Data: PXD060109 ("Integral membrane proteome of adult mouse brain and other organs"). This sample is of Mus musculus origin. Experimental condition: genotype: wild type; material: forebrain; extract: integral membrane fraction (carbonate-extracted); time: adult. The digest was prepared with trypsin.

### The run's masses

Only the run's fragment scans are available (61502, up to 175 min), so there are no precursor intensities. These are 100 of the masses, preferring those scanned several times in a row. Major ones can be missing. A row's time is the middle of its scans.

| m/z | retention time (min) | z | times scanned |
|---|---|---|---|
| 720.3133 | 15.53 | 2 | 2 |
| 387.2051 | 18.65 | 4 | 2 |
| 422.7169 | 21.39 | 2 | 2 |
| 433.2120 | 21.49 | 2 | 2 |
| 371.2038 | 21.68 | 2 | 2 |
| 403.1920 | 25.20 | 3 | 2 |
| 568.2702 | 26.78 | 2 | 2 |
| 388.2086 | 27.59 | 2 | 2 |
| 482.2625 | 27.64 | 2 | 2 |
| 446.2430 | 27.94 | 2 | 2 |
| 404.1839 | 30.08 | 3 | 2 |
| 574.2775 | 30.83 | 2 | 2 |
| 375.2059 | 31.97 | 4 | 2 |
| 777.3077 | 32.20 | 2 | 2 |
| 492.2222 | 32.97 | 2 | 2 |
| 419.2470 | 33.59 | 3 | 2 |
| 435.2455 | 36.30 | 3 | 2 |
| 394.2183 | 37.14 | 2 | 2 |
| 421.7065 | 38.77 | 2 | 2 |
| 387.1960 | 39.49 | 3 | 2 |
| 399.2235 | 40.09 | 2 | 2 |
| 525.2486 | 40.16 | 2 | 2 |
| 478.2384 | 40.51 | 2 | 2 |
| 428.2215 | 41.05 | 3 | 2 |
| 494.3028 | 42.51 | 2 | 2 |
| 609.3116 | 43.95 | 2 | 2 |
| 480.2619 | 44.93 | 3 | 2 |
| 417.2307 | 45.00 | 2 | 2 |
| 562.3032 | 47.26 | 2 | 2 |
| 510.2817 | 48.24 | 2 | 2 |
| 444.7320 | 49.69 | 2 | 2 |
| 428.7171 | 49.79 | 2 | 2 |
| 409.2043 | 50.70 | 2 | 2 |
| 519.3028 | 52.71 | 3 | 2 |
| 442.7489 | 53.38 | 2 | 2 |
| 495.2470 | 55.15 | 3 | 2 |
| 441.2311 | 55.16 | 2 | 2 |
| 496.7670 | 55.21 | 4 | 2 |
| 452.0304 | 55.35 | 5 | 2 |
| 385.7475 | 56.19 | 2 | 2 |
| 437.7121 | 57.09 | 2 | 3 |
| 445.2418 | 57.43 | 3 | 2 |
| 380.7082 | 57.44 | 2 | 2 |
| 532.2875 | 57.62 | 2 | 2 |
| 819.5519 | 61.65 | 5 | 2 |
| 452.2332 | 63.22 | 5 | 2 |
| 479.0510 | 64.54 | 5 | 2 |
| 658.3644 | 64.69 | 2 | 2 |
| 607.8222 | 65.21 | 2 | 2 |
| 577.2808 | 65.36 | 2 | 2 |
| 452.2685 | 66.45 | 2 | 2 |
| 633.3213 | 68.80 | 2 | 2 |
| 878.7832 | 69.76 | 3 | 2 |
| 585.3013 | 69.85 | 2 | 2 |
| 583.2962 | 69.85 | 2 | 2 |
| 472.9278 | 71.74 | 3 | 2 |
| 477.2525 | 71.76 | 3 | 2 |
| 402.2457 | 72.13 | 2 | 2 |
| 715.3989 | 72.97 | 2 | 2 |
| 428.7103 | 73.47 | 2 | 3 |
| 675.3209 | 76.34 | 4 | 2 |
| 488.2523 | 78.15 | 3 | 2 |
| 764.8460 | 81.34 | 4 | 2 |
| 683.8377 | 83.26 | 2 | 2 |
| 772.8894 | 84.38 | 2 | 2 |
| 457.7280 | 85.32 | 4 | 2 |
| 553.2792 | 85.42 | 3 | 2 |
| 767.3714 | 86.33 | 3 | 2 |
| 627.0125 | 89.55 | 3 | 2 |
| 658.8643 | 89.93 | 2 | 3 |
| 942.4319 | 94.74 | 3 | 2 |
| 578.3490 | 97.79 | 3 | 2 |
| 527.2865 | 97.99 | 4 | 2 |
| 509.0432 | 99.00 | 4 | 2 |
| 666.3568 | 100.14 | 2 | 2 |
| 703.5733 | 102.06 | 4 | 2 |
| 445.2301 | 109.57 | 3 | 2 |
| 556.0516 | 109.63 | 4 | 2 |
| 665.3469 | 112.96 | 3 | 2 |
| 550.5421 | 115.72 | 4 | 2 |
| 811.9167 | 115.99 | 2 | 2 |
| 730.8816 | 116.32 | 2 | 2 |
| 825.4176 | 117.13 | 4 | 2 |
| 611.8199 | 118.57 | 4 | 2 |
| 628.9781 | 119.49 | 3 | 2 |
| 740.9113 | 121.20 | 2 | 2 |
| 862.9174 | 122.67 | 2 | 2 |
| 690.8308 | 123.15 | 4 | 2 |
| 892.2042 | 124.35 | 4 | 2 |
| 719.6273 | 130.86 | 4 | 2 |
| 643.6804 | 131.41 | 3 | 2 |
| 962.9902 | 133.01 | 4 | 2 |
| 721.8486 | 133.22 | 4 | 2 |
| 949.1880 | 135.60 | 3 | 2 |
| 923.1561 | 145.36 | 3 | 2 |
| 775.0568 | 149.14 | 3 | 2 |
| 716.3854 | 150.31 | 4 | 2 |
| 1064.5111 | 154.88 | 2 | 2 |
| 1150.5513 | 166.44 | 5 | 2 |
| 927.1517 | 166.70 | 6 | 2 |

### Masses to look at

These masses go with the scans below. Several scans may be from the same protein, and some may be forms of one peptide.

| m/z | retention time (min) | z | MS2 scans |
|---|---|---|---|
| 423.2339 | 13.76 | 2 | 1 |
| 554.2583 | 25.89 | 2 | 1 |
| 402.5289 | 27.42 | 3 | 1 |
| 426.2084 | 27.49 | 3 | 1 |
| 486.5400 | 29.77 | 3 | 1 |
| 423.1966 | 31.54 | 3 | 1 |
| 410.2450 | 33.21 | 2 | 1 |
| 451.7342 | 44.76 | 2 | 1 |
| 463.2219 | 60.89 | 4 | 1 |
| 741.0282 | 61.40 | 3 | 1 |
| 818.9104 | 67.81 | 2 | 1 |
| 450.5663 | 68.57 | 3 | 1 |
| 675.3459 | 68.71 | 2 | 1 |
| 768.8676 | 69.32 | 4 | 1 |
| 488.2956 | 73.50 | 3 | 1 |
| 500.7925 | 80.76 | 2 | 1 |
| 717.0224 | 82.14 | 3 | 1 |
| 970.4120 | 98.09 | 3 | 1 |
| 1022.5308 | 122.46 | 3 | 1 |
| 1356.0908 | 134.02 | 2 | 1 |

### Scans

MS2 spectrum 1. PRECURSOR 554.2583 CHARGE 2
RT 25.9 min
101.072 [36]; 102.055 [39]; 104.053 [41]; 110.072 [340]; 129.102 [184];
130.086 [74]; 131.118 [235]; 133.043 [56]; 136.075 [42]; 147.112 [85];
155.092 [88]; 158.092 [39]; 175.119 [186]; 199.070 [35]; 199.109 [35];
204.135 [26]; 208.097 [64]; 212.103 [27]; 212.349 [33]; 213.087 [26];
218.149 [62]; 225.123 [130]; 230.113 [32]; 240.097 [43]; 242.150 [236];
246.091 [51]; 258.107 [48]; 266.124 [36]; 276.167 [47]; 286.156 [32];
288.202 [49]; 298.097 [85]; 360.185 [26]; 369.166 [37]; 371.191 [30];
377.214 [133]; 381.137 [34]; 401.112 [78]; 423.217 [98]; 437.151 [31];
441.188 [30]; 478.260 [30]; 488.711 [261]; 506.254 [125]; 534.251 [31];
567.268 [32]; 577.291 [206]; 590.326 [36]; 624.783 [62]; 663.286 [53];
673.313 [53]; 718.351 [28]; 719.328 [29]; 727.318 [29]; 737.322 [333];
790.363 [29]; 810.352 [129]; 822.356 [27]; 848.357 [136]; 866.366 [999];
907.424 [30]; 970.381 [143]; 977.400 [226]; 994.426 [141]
Candidate sequences:
- IQEC[Carbamidomethyl]AETTR | secure, 99%
Source protein: VPS10 domain-containing receptor SorCS3 (Sorcs3, Q8VI51)
Fragment ions: y1 (175.119); y2 (276.167); y3 (377.214); y4 (506.254); y5 (577.291); y6 (737.322); y6++ (369.166); y7 (866.366); y8 (994.426); b2 (242.150); b3 (371.191); y1-NH3 (158.092); y3-NH3 (360.185); y7-H2O (848.357); y8-NH3 (977.400); y8-H2O++ (488.711); b2-NH3 (225.123); int. QE-CO (230.113); int. QE-H2O (240.097); int. QE (258.107); immonium Q (101.072); immonium E (102.055); immonium C(cam) (133.043)

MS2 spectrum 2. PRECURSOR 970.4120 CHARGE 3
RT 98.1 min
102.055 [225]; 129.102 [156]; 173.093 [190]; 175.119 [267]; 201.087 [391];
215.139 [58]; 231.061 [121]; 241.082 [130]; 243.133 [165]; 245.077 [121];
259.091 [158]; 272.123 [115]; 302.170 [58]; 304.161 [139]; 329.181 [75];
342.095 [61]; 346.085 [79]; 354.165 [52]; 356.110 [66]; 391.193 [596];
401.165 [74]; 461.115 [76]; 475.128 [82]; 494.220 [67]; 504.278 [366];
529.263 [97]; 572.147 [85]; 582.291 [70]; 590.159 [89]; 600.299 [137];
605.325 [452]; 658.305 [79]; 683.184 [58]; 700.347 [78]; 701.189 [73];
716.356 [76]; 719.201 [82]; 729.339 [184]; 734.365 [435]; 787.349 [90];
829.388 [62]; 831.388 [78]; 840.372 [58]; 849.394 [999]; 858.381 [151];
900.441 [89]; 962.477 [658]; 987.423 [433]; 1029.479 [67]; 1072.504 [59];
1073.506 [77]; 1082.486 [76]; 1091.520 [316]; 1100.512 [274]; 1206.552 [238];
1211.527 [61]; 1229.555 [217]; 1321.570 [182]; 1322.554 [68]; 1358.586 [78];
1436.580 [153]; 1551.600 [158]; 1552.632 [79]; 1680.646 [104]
Candidate sequences:
- AEAEKAEEELEEDDDDELDETLSER | secure, 99%
Source protein: Mitochondrial import receptor subunit TOM22 homolog (Tomm22, Q9CPQ3)
Fragment ions: y1 (175.119); y2 (304.161); y3 (391.193); y4 (504.278); y5 (605.325); y6 (734.365); y7 (849.394); y8 (962.477); y9 (1091.520); y10 (1206.552); y11 (1321.570); y12 (1436.580); y14 (1680.646); b2 (201.087); b3 (272.123); b4 (401.165); b5 (529.263); b6 (600.299); b7 (729.339); b8 (858.381); b9 (987.423); b9++ (494.220); b10 (1100.512); b11 (1229.555); b12 (1358.586); y6-H2O (716.356); y7-H2O (831.388); y9-H2O (1073.506); b6-H2O (582.291); b8-H2O (840.372); b10-H2O (1082.486); b11-H2O (1211.527); a2 (173.093); int. TL (215.139); int. DD (231.061); int. EE-H2O (241.082); int. EL (243.133); int. ED (245.077); int. EE (259.091); int. TLS (302.170); int. AEK (329.181); int. DDD (346.085); int. DDDD (461.115); int. EDDD (475.128); immonium E (102.055)

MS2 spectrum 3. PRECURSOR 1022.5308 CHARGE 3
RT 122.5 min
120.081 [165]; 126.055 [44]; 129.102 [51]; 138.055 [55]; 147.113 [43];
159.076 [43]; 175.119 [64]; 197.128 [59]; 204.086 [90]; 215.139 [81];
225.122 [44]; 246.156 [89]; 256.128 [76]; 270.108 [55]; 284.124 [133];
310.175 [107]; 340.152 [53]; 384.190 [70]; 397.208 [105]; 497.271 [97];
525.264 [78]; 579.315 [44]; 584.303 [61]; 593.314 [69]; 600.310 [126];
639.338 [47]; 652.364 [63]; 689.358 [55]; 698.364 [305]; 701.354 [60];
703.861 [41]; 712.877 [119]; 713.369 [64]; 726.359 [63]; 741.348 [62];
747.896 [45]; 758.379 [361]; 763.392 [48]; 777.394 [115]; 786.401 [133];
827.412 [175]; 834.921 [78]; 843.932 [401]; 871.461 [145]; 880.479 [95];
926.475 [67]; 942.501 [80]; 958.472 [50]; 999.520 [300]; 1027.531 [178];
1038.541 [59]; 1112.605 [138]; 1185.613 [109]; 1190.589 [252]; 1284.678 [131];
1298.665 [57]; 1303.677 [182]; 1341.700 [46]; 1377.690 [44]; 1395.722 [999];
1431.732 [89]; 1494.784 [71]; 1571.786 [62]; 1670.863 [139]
Candidate sequences: unidentified
A peptide near this m/z would explain some peaks: EIDPGTQLYTVTSSLEYK/2 at m/z 1022.51, with y1 (147.113); y2 (310.175); y5 (639.338); y7 (827.412); y9 (1027.531); y10 (1190.589); y11 (1303.677); y12 (1431.732)

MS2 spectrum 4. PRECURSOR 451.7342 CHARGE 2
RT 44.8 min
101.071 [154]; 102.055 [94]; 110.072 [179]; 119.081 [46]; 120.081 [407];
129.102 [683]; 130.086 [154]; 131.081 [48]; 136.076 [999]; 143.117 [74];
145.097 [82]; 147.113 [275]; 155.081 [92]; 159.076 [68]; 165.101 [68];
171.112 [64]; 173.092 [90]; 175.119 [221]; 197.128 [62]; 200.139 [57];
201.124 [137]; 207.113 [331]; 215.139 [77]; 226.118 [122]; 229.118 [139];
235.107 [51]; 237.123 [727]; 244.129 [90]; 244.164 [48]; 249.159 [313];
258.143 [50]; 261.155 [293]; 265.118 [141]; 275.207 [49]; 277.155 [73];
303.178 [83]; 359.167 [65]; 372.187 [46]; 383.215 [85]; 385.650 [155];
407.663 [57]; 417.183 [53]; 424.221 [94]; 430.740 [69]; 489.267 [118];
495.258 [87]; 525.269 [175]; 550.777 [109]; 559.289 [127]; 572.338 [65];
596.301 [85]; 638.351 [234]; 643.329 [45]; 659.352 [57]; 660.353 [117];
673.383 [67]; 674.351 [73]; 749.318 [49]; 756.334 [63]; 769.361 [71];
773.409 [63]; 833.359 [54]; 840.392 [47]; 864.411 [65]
Candidate sequences:
- TYITYNK | secure, 99%
Source protein: VPS10 domain-containing receptor SorCS3 (Sorcs3, Q8VI51)
Fragment ions: y1 (147.113); y2 (261.155); y3 (424.221); y4 (525.269); y5 (638.351); b2 (265.118); y1-H2O (129.102); y1-NH3 (130.086); y2-NH3 (244.129); a2 (237.123); immonium Y (136.076)

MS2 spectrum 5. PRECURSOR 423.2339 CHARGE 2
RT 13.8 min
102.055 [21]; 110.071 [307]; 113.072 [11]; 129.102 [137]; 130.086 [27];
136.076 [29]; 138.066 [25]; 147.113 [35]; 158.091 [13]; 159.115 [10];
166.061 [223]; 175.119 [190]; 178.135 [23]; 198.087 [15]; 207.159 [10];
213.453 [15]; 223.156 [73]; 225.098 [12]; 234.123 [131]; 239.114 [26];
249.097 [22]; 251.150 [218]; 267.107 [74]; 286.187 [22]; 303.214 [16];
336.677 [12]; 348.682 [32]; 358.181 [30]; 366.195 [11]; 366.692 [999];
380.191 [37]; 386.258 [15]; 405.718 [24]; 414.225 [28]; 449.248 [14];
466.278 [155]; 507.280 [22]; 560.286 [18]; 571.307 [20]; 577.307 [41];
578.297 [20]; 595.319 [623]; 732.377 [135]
Candidate sequences:
- LHSVSFR | uncertain, 50%
- none of these | uncertain, 50%
Source protein: Aminopeptidase RNPEPL1 (Rnpepl1, G5E872), if the peptide is right
Fragment ions: y1 (175.119); y5 (595.319); y6 (732.377); y6++ (366.692); b2 (251.150); y1-NH3 (158.091); y5-H2O (577.307); y5-NH3 (578.297); y6-NH3++ (358.181); a2 (223.156); precursor-H2O++ (414.225); int. HS (225.098); immonium H (110.071)

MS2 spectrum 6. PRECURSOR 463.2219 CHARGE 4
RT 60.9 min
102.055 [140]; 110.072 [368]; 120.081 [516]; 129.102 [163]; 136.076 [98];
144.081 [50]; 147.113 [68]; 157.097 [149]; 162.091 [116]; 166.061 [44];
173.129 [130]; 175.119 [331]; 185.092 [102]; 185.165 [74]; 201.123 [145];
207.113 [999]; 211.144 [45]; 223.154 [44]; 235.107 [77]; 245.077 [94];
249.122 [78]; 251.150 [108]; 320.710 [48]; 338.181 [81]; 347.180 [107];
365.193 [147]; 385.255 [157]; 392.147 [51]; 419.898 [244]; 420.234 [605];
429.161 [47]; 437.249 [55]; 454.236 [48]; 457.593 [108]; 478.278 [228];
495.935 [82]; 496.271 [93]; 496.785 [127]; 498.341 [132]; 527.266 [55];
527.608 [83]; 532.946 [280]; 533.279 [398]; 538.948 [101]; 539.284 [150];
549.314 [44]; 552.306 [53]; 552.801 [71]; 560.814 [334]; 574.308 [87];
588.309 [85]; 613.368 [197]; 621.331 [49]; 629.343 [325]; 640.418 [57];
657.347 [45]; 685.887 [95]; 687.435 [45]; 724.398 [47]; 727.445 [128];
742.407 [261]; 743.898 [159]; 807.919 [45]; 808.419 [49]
Candidate sequences:
- HLNLAENSSYM[Oxidation]HVYR | secure, 99%
Source protein: Protein kinase C and casein kinase substrate in neurons protein 1 (Pacsin1, Q61644)
Fragment ions: y1 (175.119); y2 (338.181); y3 (437.249); y4 (574.308); b2 (251.150); b3 (365.193); b4 (478.278); b5 (549.314); y5-CH4SO (657.347); b3-H2O (347.180); a2 (223.154); immonium E (102.055); immonium H (110.072); immonium Y (136.076)

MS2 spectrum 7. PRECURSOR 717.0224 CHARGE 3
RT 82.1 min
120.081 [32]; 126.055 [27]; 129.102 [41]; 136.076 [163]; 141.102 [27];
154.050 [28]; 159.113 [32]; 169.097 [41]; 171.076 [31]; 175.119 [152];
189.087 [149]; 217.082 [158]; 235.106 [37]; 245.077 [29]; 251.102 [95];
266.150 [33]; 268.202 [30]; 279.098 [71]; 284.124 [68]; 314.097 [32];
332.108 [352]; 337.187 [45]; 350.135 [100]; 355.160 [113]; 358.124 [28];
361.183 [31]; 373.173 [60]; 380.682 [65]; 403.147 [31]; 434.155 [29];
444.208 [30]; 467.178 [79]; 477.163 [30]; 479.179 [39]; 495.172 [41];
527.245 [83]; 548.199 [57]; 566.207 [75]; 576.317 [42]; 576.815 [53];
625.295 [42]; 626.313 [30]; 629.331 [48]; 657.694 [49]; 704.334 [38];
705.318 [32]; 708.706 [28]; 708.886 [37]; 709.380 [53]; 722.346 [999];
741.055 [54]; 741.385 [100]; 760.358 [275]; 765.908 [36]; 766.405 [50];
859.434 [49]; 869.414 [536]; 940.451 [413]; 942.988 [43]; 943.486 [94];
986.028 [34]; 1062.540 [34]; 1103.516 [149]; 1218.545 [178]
Candidate sequences:
- SVGKLENNLDGYVPTGDSQR | uncertain, 60%
- none of these | uncertain, 40%
Source protein: Activity-regulated cytoskeleton-associated protein (Arc, Q9WV31), if the peptide is right
Fragment ions: y1 (175.119); y7 (760.358); y7++ (380.682); y8 (859.434); b2-H2O (169.097); a2 (159.113); immonium Y (136.076)

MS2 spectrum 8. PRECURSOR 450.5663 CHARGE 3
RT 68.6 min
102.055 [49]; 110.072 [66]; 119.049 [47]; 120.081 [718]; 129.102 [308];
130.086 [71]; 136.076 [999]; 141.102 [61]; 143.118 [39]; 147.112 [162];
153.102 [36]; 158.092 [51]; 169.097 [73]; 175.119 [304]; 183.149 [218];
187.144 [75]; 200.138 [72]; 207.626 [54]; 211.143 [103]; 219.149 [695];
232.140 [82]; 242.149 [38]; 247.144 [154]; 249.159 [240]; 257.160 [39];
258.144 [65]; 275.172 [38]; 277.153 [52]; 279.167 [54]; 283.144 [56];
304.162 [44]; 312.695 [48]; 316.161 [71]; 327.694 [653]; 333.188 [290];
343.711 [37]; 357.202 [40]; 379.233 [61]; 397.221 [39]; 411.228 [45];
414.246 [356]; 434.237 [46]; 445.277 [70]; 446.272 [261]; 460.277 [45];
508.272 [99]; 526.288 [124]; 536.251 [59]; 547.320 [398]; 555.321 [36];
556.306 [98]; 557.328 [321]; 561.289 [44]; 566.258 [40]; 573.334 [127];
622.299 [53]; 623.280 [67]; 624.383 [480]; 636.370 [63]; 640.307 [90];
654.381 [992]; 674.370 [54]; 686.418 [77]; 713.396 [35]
Candidate sequences:
- KYFNSYTLTGR | secure, 99%
Source protein: ATP synthase F(0) complex subunit k, mitochondrial (Atp5mk, Q78IK2)
Fragment ions: y1 (175.119); y2 (232.140); y3 (333.188); y4 (446.272); y5 (547.320); b5 (640.307); y1-NH3 (158.092); y3-NH3 (316.161); b4-NH3 (536.251); b5-H2O (622.299); b5-NH3 (623.280); immonium F (120.081); immonium Y (136.076)

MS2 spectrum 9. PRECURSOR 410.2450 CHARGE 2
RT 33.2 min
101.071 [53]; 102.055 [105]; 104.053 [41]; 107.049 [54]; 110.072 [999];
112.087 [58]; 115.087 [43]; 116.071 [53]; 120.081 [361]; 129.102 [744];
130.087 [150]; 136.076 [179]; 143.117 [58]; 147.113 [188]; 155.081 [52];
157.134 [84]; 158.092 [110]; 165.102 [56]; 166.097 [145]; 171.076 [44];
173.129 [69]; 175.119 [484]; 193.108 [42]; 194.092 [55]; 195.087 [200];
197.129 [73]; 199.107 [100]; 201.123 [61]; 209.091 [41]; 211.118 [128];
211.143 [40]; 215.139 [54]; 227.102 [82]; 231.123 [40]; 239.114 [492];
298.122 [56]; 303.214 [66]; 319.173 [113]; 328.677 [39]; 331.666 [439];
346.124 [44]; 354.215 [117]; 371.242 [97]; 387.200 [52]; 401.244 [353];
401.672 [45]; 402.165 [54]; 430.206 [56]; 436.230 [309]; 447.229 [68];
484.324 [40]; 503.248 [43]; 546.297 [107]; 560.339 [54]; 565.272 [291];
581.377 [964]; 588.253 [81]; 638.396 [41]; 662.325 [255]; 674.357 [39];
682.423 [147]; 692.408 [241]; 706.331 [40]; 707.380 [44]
Candidate sequences:
- HTPLPVR | secure, 99%
Source protein: VPS10 domain-containing receptor SorCS3 (Sorcs3, Q8VI51)
Fragment ions: y1 (175.119); y3 (371.242); y4 (484.324); y5 (581.377); y6 (682.423); b2 (239.114); y1-NH3 (158.092); y3-NH3 (354.215); a2 (211.118); precursor-H2O++ (401.244); int. PV (197.129); int. TP (199.107); int. PL (211.143); immonium H (110.072); immonium R-NH3 (112.087)

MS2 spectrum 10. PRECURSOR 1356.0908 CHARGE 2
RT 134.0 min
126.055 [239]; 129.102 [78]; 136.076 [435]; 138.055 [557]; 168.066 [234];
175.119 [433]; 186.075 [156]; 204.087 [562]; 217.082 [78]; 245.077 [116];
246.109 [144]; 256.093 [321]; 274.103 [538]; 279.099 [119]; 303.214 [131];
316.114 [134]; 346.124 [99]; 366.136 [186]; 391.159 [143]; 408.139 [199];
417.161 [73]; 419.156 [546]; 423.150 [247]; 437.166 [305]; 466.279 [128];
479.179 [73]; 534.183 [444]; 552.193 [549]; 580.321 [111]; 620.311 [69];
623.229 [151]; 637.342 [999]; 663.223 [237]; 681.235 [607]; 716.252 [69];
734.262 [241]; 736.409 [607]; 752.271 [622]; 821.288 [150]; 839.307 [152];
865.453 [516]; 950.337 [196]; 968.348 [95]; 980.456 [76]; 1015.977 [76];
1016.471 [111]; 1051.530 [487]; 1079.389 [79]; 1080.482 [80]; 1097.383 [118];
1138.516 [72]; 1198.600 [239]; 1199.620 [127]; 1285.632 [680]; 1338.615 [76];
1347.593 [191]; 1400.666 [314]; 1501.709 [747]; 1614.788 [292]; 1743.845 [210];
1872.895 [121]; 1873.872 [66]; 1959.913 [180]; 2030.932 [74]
Candidate sequences:
- [Acetyl]-SGSYDEASEEITDSFWEVGNYKR | secure, 99%
Source protein: Protein kinase C and casein kinase substrate in neurons protein 1 (Pacsin1, Q61644)
Fragment ions: y1 (175.119); y2 (303.214); y3 (466.279); y4 (580.321); y5 (637.342); y6 (736.409); y7 (865.453); y8 (1051.530); y9 (1198.600); y10 (1285.632); y11 (1400.666); y12 (1501.709); y13 (1614.788); y14 (1743.845); y15 (1872.895); y16 (1959.913); y16++ (980.456); y17 (2030.932); y17++ (1015.977); b3 (274.103); b4 (437.166); b5 (552.193); b6 (681.235); b7 (752.271); b8 (839.307); b9 (968.348); b10 (1097.383); y5-NH3 (620.311); b3-H2O (256.093); b4-H2O (419.156); b5-H2O (534.183); b6-H2O (663.223); b7-H2O (734.262); b8-H2O (821.288); b9-H2O (950.337); b10-H2O (1079.389); a3 (246.109); int. SE (217.082); int. DE (245.077); int. YD (279.099); int. DEA (316.114); int. SEE (346.124); int. YDE (408.139); int. EASE (417.161); int. GSYD (423.150); int. YDEA (479.179); immonium Y (136.076); y17++ isotope (1016.471)

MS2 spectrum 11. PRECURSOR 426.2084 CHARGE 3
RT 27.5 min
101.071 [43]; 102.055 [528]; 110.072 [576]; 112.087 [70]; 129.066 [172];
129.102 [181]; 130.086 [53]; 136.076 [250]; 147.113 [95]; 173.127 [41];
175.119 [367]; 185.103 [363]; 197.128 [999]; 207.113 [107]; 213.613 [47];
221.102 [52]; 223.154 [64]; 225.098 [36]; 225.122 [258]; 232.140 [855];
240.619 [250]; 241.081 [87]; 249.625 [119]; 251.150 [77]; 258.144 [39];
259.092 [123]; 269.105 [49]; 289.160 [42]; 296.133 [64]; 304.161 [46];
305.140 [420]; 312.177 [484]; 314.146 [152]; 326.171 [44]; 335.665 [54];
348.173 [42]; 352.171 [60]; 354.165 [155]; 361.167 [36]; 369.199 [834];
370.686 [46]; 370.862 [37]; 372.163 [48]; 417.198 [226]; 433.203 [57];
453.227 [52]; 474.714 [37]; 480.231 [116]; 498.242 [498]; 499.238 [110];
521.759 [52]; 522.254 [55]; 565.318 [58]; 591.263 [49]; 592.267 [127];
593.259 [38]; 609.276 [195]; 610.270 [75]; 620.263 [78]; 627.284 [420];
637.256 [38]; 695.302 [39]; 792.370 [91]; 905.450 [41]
Candidate sequences:
- AYHLAC[Carbamidomethyl]KEER | secure, 99%
Source protein: Protein kinase C and casein kinase substrate in neurons protein 1 (Pacsin1, Q61644)
Fragment ions: y1 (175.119); y2 (304.161); y3 (433.203); y5++ (361.167); y6 (792.370); y7 (905.450); y7++ (453.227); y8++ (521.759); y8+++ (348.173); b3 (372.163); a2 (207.113); immonium E (102.055); immonium H (110.072); immonium R-NH3 (112.087); immonium Y (136.076)

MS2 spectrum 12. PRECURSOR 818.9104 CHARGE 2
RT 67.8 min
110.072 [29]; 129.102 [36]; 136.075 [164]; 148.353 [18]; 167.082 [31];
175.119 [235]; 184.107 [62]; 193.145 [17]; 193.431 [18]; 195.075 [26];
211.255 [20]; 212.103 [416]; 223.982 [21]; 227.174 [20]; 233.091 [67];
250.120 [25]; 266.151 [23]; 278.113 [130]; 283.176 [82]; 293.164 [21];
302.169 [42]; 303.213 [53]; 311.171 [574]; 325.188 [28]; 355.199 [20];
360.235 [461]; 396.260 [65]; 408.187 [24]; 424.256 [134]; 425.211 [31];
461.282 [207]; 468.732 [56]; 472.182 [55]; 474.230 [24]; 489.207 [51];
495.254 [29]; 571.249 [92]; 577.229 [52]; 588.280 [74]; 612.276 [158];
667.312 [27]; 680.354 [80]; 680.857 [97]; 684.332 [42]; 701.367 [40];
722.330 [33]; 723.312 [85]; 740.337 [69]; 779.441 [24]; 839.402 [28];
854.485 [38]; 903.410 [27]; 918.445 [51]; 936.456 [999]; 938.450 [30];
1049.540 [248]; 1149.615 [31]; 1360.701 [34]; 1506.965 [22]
Candidate sequences: none found

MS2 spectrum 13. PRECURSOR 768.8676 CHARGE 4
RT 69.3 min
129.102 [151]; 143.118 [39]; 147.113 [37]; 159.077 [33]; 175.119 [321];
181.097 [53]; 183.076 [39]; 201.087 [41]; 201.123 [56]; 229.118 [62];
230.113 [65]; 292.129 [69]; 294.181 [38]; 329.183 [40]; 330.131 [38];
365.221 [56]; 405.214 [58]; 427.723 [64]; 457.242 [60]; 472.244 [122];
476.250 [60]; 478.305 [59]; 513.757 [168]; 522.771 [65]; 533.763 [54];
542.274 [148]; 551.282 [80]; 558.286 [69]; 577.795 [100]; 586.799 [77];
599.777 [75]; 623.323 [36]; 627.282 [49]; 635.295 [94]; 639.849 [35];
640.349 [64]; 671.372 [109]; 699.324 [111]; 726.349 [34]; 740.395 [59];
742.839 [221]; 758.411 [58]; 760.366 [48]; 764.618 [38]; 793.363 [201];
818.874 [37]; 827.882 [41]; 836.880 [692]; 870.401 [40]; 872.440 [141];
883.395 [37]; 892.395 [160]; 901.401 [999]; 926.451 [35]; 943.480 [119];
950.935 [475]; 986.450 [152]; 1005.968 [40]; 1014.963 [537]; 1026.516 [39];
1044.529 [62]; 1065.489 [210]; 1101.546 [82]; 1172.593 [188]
Candidate sequences:
- KAEGATLSNATGAVESTSQAGDRGSVSSYDR | secure, 99%
Source protein: Protein kinase C and casein kinase substrate in neurons protein 1 (Pacsin1, Q61644)
Fragment ions: y1 (175.119); y5 (627.282); y6 (726.349); y8 (870.401); y9++ (513.757); y11++ (599.777); y12++ (635.295); y13++ (699.324); y14++ (742.839); y15++ (793.363); y16++ (836.880); y17++ (901.401); y18++ (950.935); y19++ (986.450); y20++ (1014.963); y21++ (1065.489); b3 (329.183); b5 (457.242); b6 (558.286); b7 (671.372); b8 (758.411); b9 (872.440); b10 (943.480); b10++ (472.244); b11 (1044.529); b11++ (522.771); b12 (1101.546); b12++ (551.282); b13 (1172.593); b13++ (586.799); y16-H2O++ (827.882); y17-H2O++ (892.395); y20-H2O++ (1005.968); b8-H2O (740.395); b9-H2O++ (427.723); b10-NH3 (926.451); b12-H2O++ (542.274); b13-H2O++ (577.795); precursor-NH3++++ (764.618); int. TG (159.077); int. AE-H2O (183.076); int. AE (201.087); int. LS (201.123); int. VE (229.118); int. GAT (230.113)

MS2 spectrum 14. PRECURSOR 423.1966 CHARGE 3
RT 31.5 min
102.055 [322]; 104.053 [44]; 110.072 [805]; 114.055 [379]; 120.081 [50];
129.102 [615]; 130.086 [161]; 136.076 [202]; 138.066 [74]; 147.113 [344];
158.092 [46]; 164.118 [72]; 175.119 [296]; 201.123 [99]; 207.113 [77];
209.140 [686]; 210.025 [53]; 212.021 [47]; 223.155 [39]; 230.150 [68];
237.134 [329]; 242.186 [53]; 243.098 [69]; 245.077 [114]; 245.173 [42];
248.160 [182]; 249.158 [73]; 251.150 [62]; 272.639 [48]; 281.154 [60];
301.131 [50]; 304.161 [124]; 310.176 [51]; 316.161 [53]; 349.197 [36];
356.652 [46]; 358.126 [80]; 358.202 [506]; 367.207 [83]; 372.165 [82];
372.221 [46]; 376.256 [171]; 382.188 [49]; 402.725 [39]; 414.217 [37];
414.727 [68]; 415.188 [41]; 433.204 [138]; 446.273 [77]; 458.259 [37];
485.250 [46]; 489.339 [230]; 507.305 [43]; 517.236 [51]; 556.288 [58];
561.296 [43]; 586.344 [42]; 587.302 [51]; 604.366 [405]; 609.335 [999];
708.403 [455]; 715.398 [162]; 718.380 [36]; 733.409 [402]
Relative to scan 11, this peptide measures about 9.04 Da lighter. Recurring here: that scan's b3, y1, y2 and y3. Shifted by that mass, divided by the ion's charge: that scan's y5++ to 356.652, y8++ to 517.236.
Candidate sequences:
- AYHLAC[Trioxidation]KEER | favoured, 75%
- none of these | outside chance, 25%
Source protein: Protein kinase C and casein kinase substrate in neurons protein 1 (Pacsin1, Q61644), if the peptide is right
Fragment ions: y1 (175.119); y2 (304.161); y3 (433.204); y4 (561.296); y4++ (281.154); y5++ (356.652); y8++ (517.236); b3 (372.165); b4 (485.250); b5 (556.288); y1-NH3 (158.092); y3-H2O (415.188); y4-NH3++ (272.639); a2 (207.113); immonium E (102.055); immonium H (110.072); immonium Y (136.076)

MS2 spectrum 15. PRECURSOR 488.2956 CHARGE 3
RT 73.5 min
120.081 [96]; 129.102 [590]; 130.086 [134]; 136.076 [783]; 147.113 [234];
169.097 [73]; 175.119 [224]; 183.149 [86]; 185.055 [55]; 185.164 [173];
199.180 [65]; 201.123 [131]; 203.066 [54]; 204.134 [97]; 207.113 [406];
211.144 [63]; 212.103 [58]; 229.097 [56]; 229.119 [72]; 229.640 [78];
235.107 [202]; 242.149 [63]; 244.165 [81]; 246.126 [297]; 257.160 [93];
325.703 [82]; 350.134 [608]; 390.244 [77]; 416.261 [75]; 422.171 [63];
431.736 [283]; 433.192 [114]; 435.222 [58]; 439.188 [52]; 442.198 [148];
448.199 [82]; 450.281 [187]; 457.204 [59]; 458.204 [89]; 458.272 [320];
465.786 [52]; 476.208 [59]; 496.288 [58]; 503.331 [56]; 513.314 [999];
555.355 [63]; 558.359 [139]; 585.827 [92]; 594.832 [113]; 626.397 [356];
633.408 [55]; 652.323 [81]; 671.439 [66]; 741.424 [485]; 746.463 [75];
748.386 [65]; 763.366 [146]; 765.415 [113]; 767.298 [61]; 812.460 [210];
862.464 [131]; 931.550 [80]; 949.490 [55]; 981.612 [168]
Candidate sequences:
- GGPAAKPNVILQIGK | probable, 90%
Source protein: Activity-regulated cytoskeleton-associated protein (Arc, Q9WV31)
Fragment ions: y1 (147.113); y2 (204.134); y5 (558.359); y6 (671.439); y9 (981.612); y10++ (555.355); y12++ (626.397); y13+++ (450.281); b3 (212.103); y1-H2O (129.102); y1-NH3 (130.086)

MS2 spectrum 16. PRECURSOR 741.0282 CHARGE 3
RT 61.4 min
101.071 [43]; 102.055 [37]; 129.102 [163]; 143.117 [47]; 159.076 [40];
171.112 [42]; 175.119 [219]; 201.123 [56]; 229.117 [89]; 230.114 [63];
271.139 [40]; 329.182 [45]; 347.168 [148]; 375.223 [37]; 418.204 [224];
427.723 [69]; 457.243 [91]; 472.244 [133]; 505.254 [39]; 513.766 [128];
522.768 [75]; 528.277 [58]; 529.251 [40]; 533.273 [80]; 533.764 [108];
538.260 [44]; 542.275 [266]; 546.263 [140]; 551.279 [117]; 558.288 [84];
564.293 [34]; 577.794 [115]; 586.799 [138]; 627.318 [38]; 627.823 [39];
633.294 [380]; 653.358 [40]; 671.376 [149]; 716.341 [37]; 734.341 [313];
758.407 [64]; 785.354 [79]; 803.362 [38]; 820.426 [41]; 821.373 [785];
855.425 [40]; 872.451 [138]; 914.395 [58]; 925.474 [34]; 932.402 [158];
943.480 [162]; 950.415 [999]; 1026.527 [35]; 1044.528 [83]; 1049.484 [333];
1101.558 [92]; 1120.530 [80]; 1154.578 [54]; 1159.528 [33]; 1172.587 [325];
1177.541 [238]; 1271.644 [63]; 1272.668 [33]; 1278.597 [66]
Compared with scan 13, the neutral mass is about 851.38 Da lighter. Recurring here: that scan's b10++, b11, b11++, b12, b12++, b13, b13++ and y1.
Candidate sequences:
- KAEGATLSNATGAVESTSQAGDR | secure, 99%
Source protein: Protein kinase C and casein kinase substrate in neurons protein 1 (Pacsin1, Q61644)
Fragment ions: y1 (175.119); y3 (347.168); y4 (418.204); y5 (546.263); y6 (633.294); y7 (734.341); y8 (821.373); y9 (950.415); y10 (1049.484); y11 (1120.530); y12 (1177.541); y13 (1278.597); b3 (329.182); b5 (457.243); b6 (558.288); b7 (671.376); b8 (758.407); b9 (872.451); b10 (943.480); b10++ (472.244); b11 (1044.528); b11++ (522.768); b12 (1101.558); b12++ (551.279); b13 (1172.587); b13++ (586.799); b14 (1271.644); y8-H2O (803.362); y9-H2O (932.402); y12-H2O (1159.528); b7-H2O (653.358); b9-NH3 (855.425); b9-H2O++ (427.723); b10-H2O (925.474); b11-H2O (1026.527); b11-H2O++ (513.766); b12-H2O++ (542.275); b13-H2O (1154.578); b13-H2O++ (577.794); b14-H2O++ (627.318); b14-NH3++ (627.823); int. AV-CO (143.117); int. TG (159.076); int. AV (171.112); int. LS (201.123); int. VE (229.117); int. GAT (230.114); immonium Q (101.071); immonium E (102.055)

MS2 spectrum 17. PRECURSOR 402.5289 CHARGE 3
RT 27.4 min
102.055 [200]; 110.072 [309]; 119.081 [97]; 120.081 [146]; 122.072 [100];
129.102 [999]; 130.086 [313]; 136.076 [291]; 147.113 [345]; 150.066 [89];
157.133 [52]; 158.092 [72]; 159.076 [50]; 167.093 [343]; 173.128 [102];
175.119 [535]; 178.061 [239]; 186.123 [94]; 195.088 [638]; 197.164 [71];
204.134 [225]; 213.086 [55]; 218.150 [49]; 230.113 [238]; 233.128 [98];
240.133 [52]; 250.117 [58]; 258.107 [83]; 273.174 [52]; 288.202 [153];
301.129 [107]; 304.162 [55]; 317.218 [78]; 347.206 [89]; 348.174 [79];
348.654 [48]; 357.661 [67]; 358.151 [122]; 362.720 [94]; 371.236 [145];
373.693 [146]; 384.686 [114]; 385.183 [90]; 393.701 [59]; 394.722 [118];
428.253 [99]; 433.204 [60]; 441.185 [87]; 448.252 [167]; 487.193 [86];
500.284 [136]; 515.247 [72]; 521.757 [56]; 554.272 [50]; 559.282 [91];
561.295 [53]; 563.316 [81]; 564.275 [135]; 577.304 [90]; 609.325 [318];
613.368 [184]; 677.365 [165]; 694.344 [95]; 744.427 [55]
Relative to scan 11, the neutral mass is about 71.04 Da lighter. The peaks in common include that scan's y1, y2, y3, y8++ and y8+++. Moved by the same mass: that scan's b3 to 301.129 (b2 here).
Candidate sequences:
- YHLAC[Carbamidomethyl]KEER | probable, 90%
Source protein: Protein kinase C and casein kinase substrate in neurons protein 1 (Pacsin1, Q61644)
Fragment ions: y1 (175.119); y2 (304.162); y3 (433.204); y4 (561.295); y8++ (521.757); y8+++ (348.174); b2 (301.129); y1-NH3 (158.092); immonium E (102.055); immonium H (110.072); immonium Y (136.076)

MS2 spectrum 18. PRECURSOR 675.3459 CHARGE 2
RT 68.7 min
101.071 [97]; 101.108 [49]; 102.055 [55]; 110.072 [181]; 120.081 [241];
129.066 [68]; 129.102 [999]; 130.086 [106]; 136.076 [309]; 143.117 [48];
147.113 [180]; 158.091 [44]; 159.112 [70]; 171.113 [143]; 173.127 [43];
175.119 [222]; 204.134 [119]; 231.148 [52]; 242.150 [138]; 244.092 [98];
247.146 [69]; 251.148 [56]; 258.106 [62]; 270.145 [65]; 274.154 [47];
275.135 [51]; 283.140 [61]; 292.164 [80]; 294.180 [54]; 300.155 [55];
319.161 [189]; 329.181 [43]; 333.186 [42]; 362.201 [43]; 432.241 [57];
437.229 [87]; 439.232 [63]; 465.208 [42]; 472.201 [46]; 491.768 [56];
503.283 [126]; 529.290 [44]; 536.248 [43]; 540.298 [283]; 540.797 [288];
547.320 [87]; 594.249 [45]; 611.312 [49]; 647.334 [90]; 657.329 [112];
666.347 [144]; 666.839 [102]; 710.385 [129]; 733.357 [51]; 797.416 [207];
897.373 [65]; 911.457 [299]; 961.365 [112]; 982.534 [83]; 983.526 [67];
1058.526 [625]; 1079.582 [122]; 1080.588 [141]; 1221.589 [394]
The same neutral mass as scan 8, at another charge and at about the same time. Shared peaks include that scan's y1, y3 and y5.
Candidate sequences:
- KYFNSYTLTGR | secure, 99%
Source protein: ATP synthase F(0) complex subunit k, mitochondrial (Atp5mk, Q78IK2)
Fragment ions: y1 (175.119); y3 (333.186); y5 (547.320); y6 (710.385); y7 (797.416); y8 (911.457); y9 (1058.526); y10 (1221.589); b2 (292.164); b3 (439.232); y1-NH3 (158.091); b2-H2O (274.154); b4-NH3 (536.248); a1 (101.108); precursor-H2O++ (666.347); precursor-NH3++ (666.839); immonium F (120.081); immonium Y (136.076)

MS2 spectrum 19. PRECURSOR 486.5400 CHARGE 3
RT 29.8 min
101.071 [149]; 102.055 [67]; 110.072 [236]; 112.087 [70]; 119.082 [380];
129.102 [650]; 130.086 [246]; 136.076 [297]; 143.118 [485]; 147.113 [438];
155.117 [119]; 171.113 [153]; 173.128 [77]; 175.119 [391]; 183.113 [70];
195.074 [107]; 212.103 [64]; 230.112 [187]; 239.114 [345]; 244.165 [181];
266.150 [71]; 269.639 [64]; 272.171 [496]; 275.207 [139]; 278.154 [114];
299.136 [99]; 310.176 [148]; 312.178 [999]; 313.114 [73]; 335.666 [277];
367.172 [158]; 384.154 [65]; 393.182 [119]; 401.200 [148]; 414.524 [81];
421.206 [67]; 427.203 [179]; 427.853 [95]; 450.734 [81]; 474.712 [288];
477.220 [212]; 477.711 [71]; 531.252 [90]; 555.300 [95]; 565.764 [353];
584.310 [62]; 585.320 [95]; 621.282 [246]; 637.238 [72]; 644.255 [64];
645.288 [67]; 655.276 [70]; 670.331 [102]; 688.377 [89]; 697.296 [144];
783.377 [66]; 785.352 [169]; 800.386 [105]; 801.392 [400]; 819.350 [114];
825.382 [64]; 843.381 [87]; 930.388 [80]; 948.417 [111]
Candidate sequences: none found

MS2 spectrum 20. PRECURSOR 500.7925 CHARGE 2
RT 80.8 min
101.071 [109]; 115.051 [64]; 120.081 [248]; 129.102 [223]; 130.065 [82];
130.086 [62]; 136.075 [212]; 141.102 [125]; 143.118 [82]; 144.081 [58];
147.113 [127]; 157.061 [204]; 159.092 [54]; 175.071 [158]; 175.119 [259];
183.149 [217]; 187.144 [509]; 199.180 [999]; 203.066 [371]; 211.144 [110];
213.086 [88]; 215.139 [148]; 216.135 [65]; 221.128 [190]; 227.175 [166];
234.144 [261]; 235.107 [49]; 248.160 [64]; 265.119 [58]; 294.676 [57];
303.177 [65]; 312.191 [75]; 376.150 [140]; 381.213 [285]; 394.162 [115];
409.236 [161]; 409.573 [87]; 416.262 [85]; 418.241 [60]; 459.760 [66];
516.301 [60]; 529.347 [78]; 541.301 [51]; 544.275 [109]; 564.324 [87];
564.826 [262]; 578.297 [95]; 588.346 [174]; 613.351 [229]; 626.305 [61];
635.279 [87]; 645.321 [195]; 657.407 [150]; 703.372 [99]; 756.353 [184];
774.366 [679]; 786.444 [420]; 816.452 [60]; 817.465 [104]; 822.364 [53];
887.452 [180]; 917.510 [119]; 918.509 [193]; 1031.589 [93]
Candidate sequences:
- TLEQLIQR | secure, 99%
Source protein: Activity-regulated cytoskeleton-associated protein (Arc, Q9WV31)
Fragment ions: y1 (175.119); y2 (303.177); y3 (416.262); y4 (529.347); y5 (657.407); y6 (786.444); b2 (215.139); a2 (187.144); immonium Q (101.071)
Further peaks fit a co-eluting peptide: LIETYFSK/2 at m/z 500.77, with y1 (147.113); b2 (227.175); y2 (234.144); y3 (381.213); y4 (544.275); y5 (645.321); y6 (774.366); y7 (887.452)

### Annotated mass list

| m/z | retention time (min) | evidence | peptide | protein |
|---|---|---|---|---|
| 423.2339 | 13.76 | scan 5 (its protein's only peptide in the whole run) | LHSVSFR (uncertain) | Rnpepl1, if the peptide is right (rests on one peptide) |
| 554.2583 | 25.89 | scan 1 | IQEC[Carbamidomethyl]AETTR | Sorcs3 |
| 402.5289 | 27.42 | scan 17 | YHLAC[Carbamidomethyl]KEER | Pacsin1 |
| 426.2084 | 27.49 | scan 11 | AYHLAC[Carbamidomethyl]KEER | Pacsin1 |
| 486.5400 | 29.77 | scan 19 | no label | - |
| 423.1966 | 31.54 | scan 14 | AYHLAC[Trioxidation]KEER (uncertain) | Pacsin1, if the peptide is right |
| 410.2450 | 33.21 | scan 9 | HTPLPVR | Sorcs3 |
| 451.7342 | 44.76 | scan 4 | TYITYNK | Sorcs3 |
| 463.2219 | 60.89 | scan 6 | HLNLAENSSYM[Oxidation]HVYR | Pacsin1 |
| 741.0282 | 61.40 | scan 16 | KAEGATLSNATGAVESTSQAGDR | Pacsin1 |
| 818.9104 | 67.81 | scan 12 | no label | - |
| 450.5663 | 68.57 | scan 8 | KYFNSYTLTGR | Atp5mk |
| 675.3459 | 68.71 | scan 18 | KYFNSYTLTGR | Atp5mk |
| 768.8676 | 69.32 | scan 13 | KAEGATLSNATGAVESTSQAGDRGSVSSYDR | Pacsin1 |
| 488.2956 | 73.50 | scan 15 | GGPAAKPNVILQIGK | Arc |
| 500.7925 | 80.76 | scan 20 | TLEQLIQR | Arc |
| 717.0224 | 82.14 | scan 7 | SVGKLENNLDGYVPTGDSQR (uncertain) | Arc, if the peptide is right |
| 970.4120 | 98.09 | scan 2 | AEAEKAEEELEEDDDDELDETLSER | Tomm22 |
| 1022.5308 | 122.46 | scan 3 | no label | - |
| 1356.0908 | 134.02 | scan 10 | [Acetyl]-SGSYDEASEEITDSFWEVGNYKR | Pacsin1 |

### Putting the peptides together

- Scans 1, 4 and 9: 3 peptides of VPS10 domain-containing receptor SorCS3 (Sorcs3, Q8VI51). These scans cover residues 370-378, 511-517 and 622-628 of its 1219 residues.
- Scans 6, 10, 11, 13, 16 and 17: 6 peptides of Protein kinase C and casein kinase substrate in neurons protein 1 (Pacsin1, Q61644). These scans cover residues 2-24, 156-165, 252-266 and 319-349 of its 441 residues. Scan 14 may belong here too.
- Scans 15 and 20: 2 peptides of Activity-regulated cytoskeleton-associated protein (Arc, Q9WV31). These scans cover residues 19-33 and 344-351 of its 396 residues. Scan 7 may belong here too.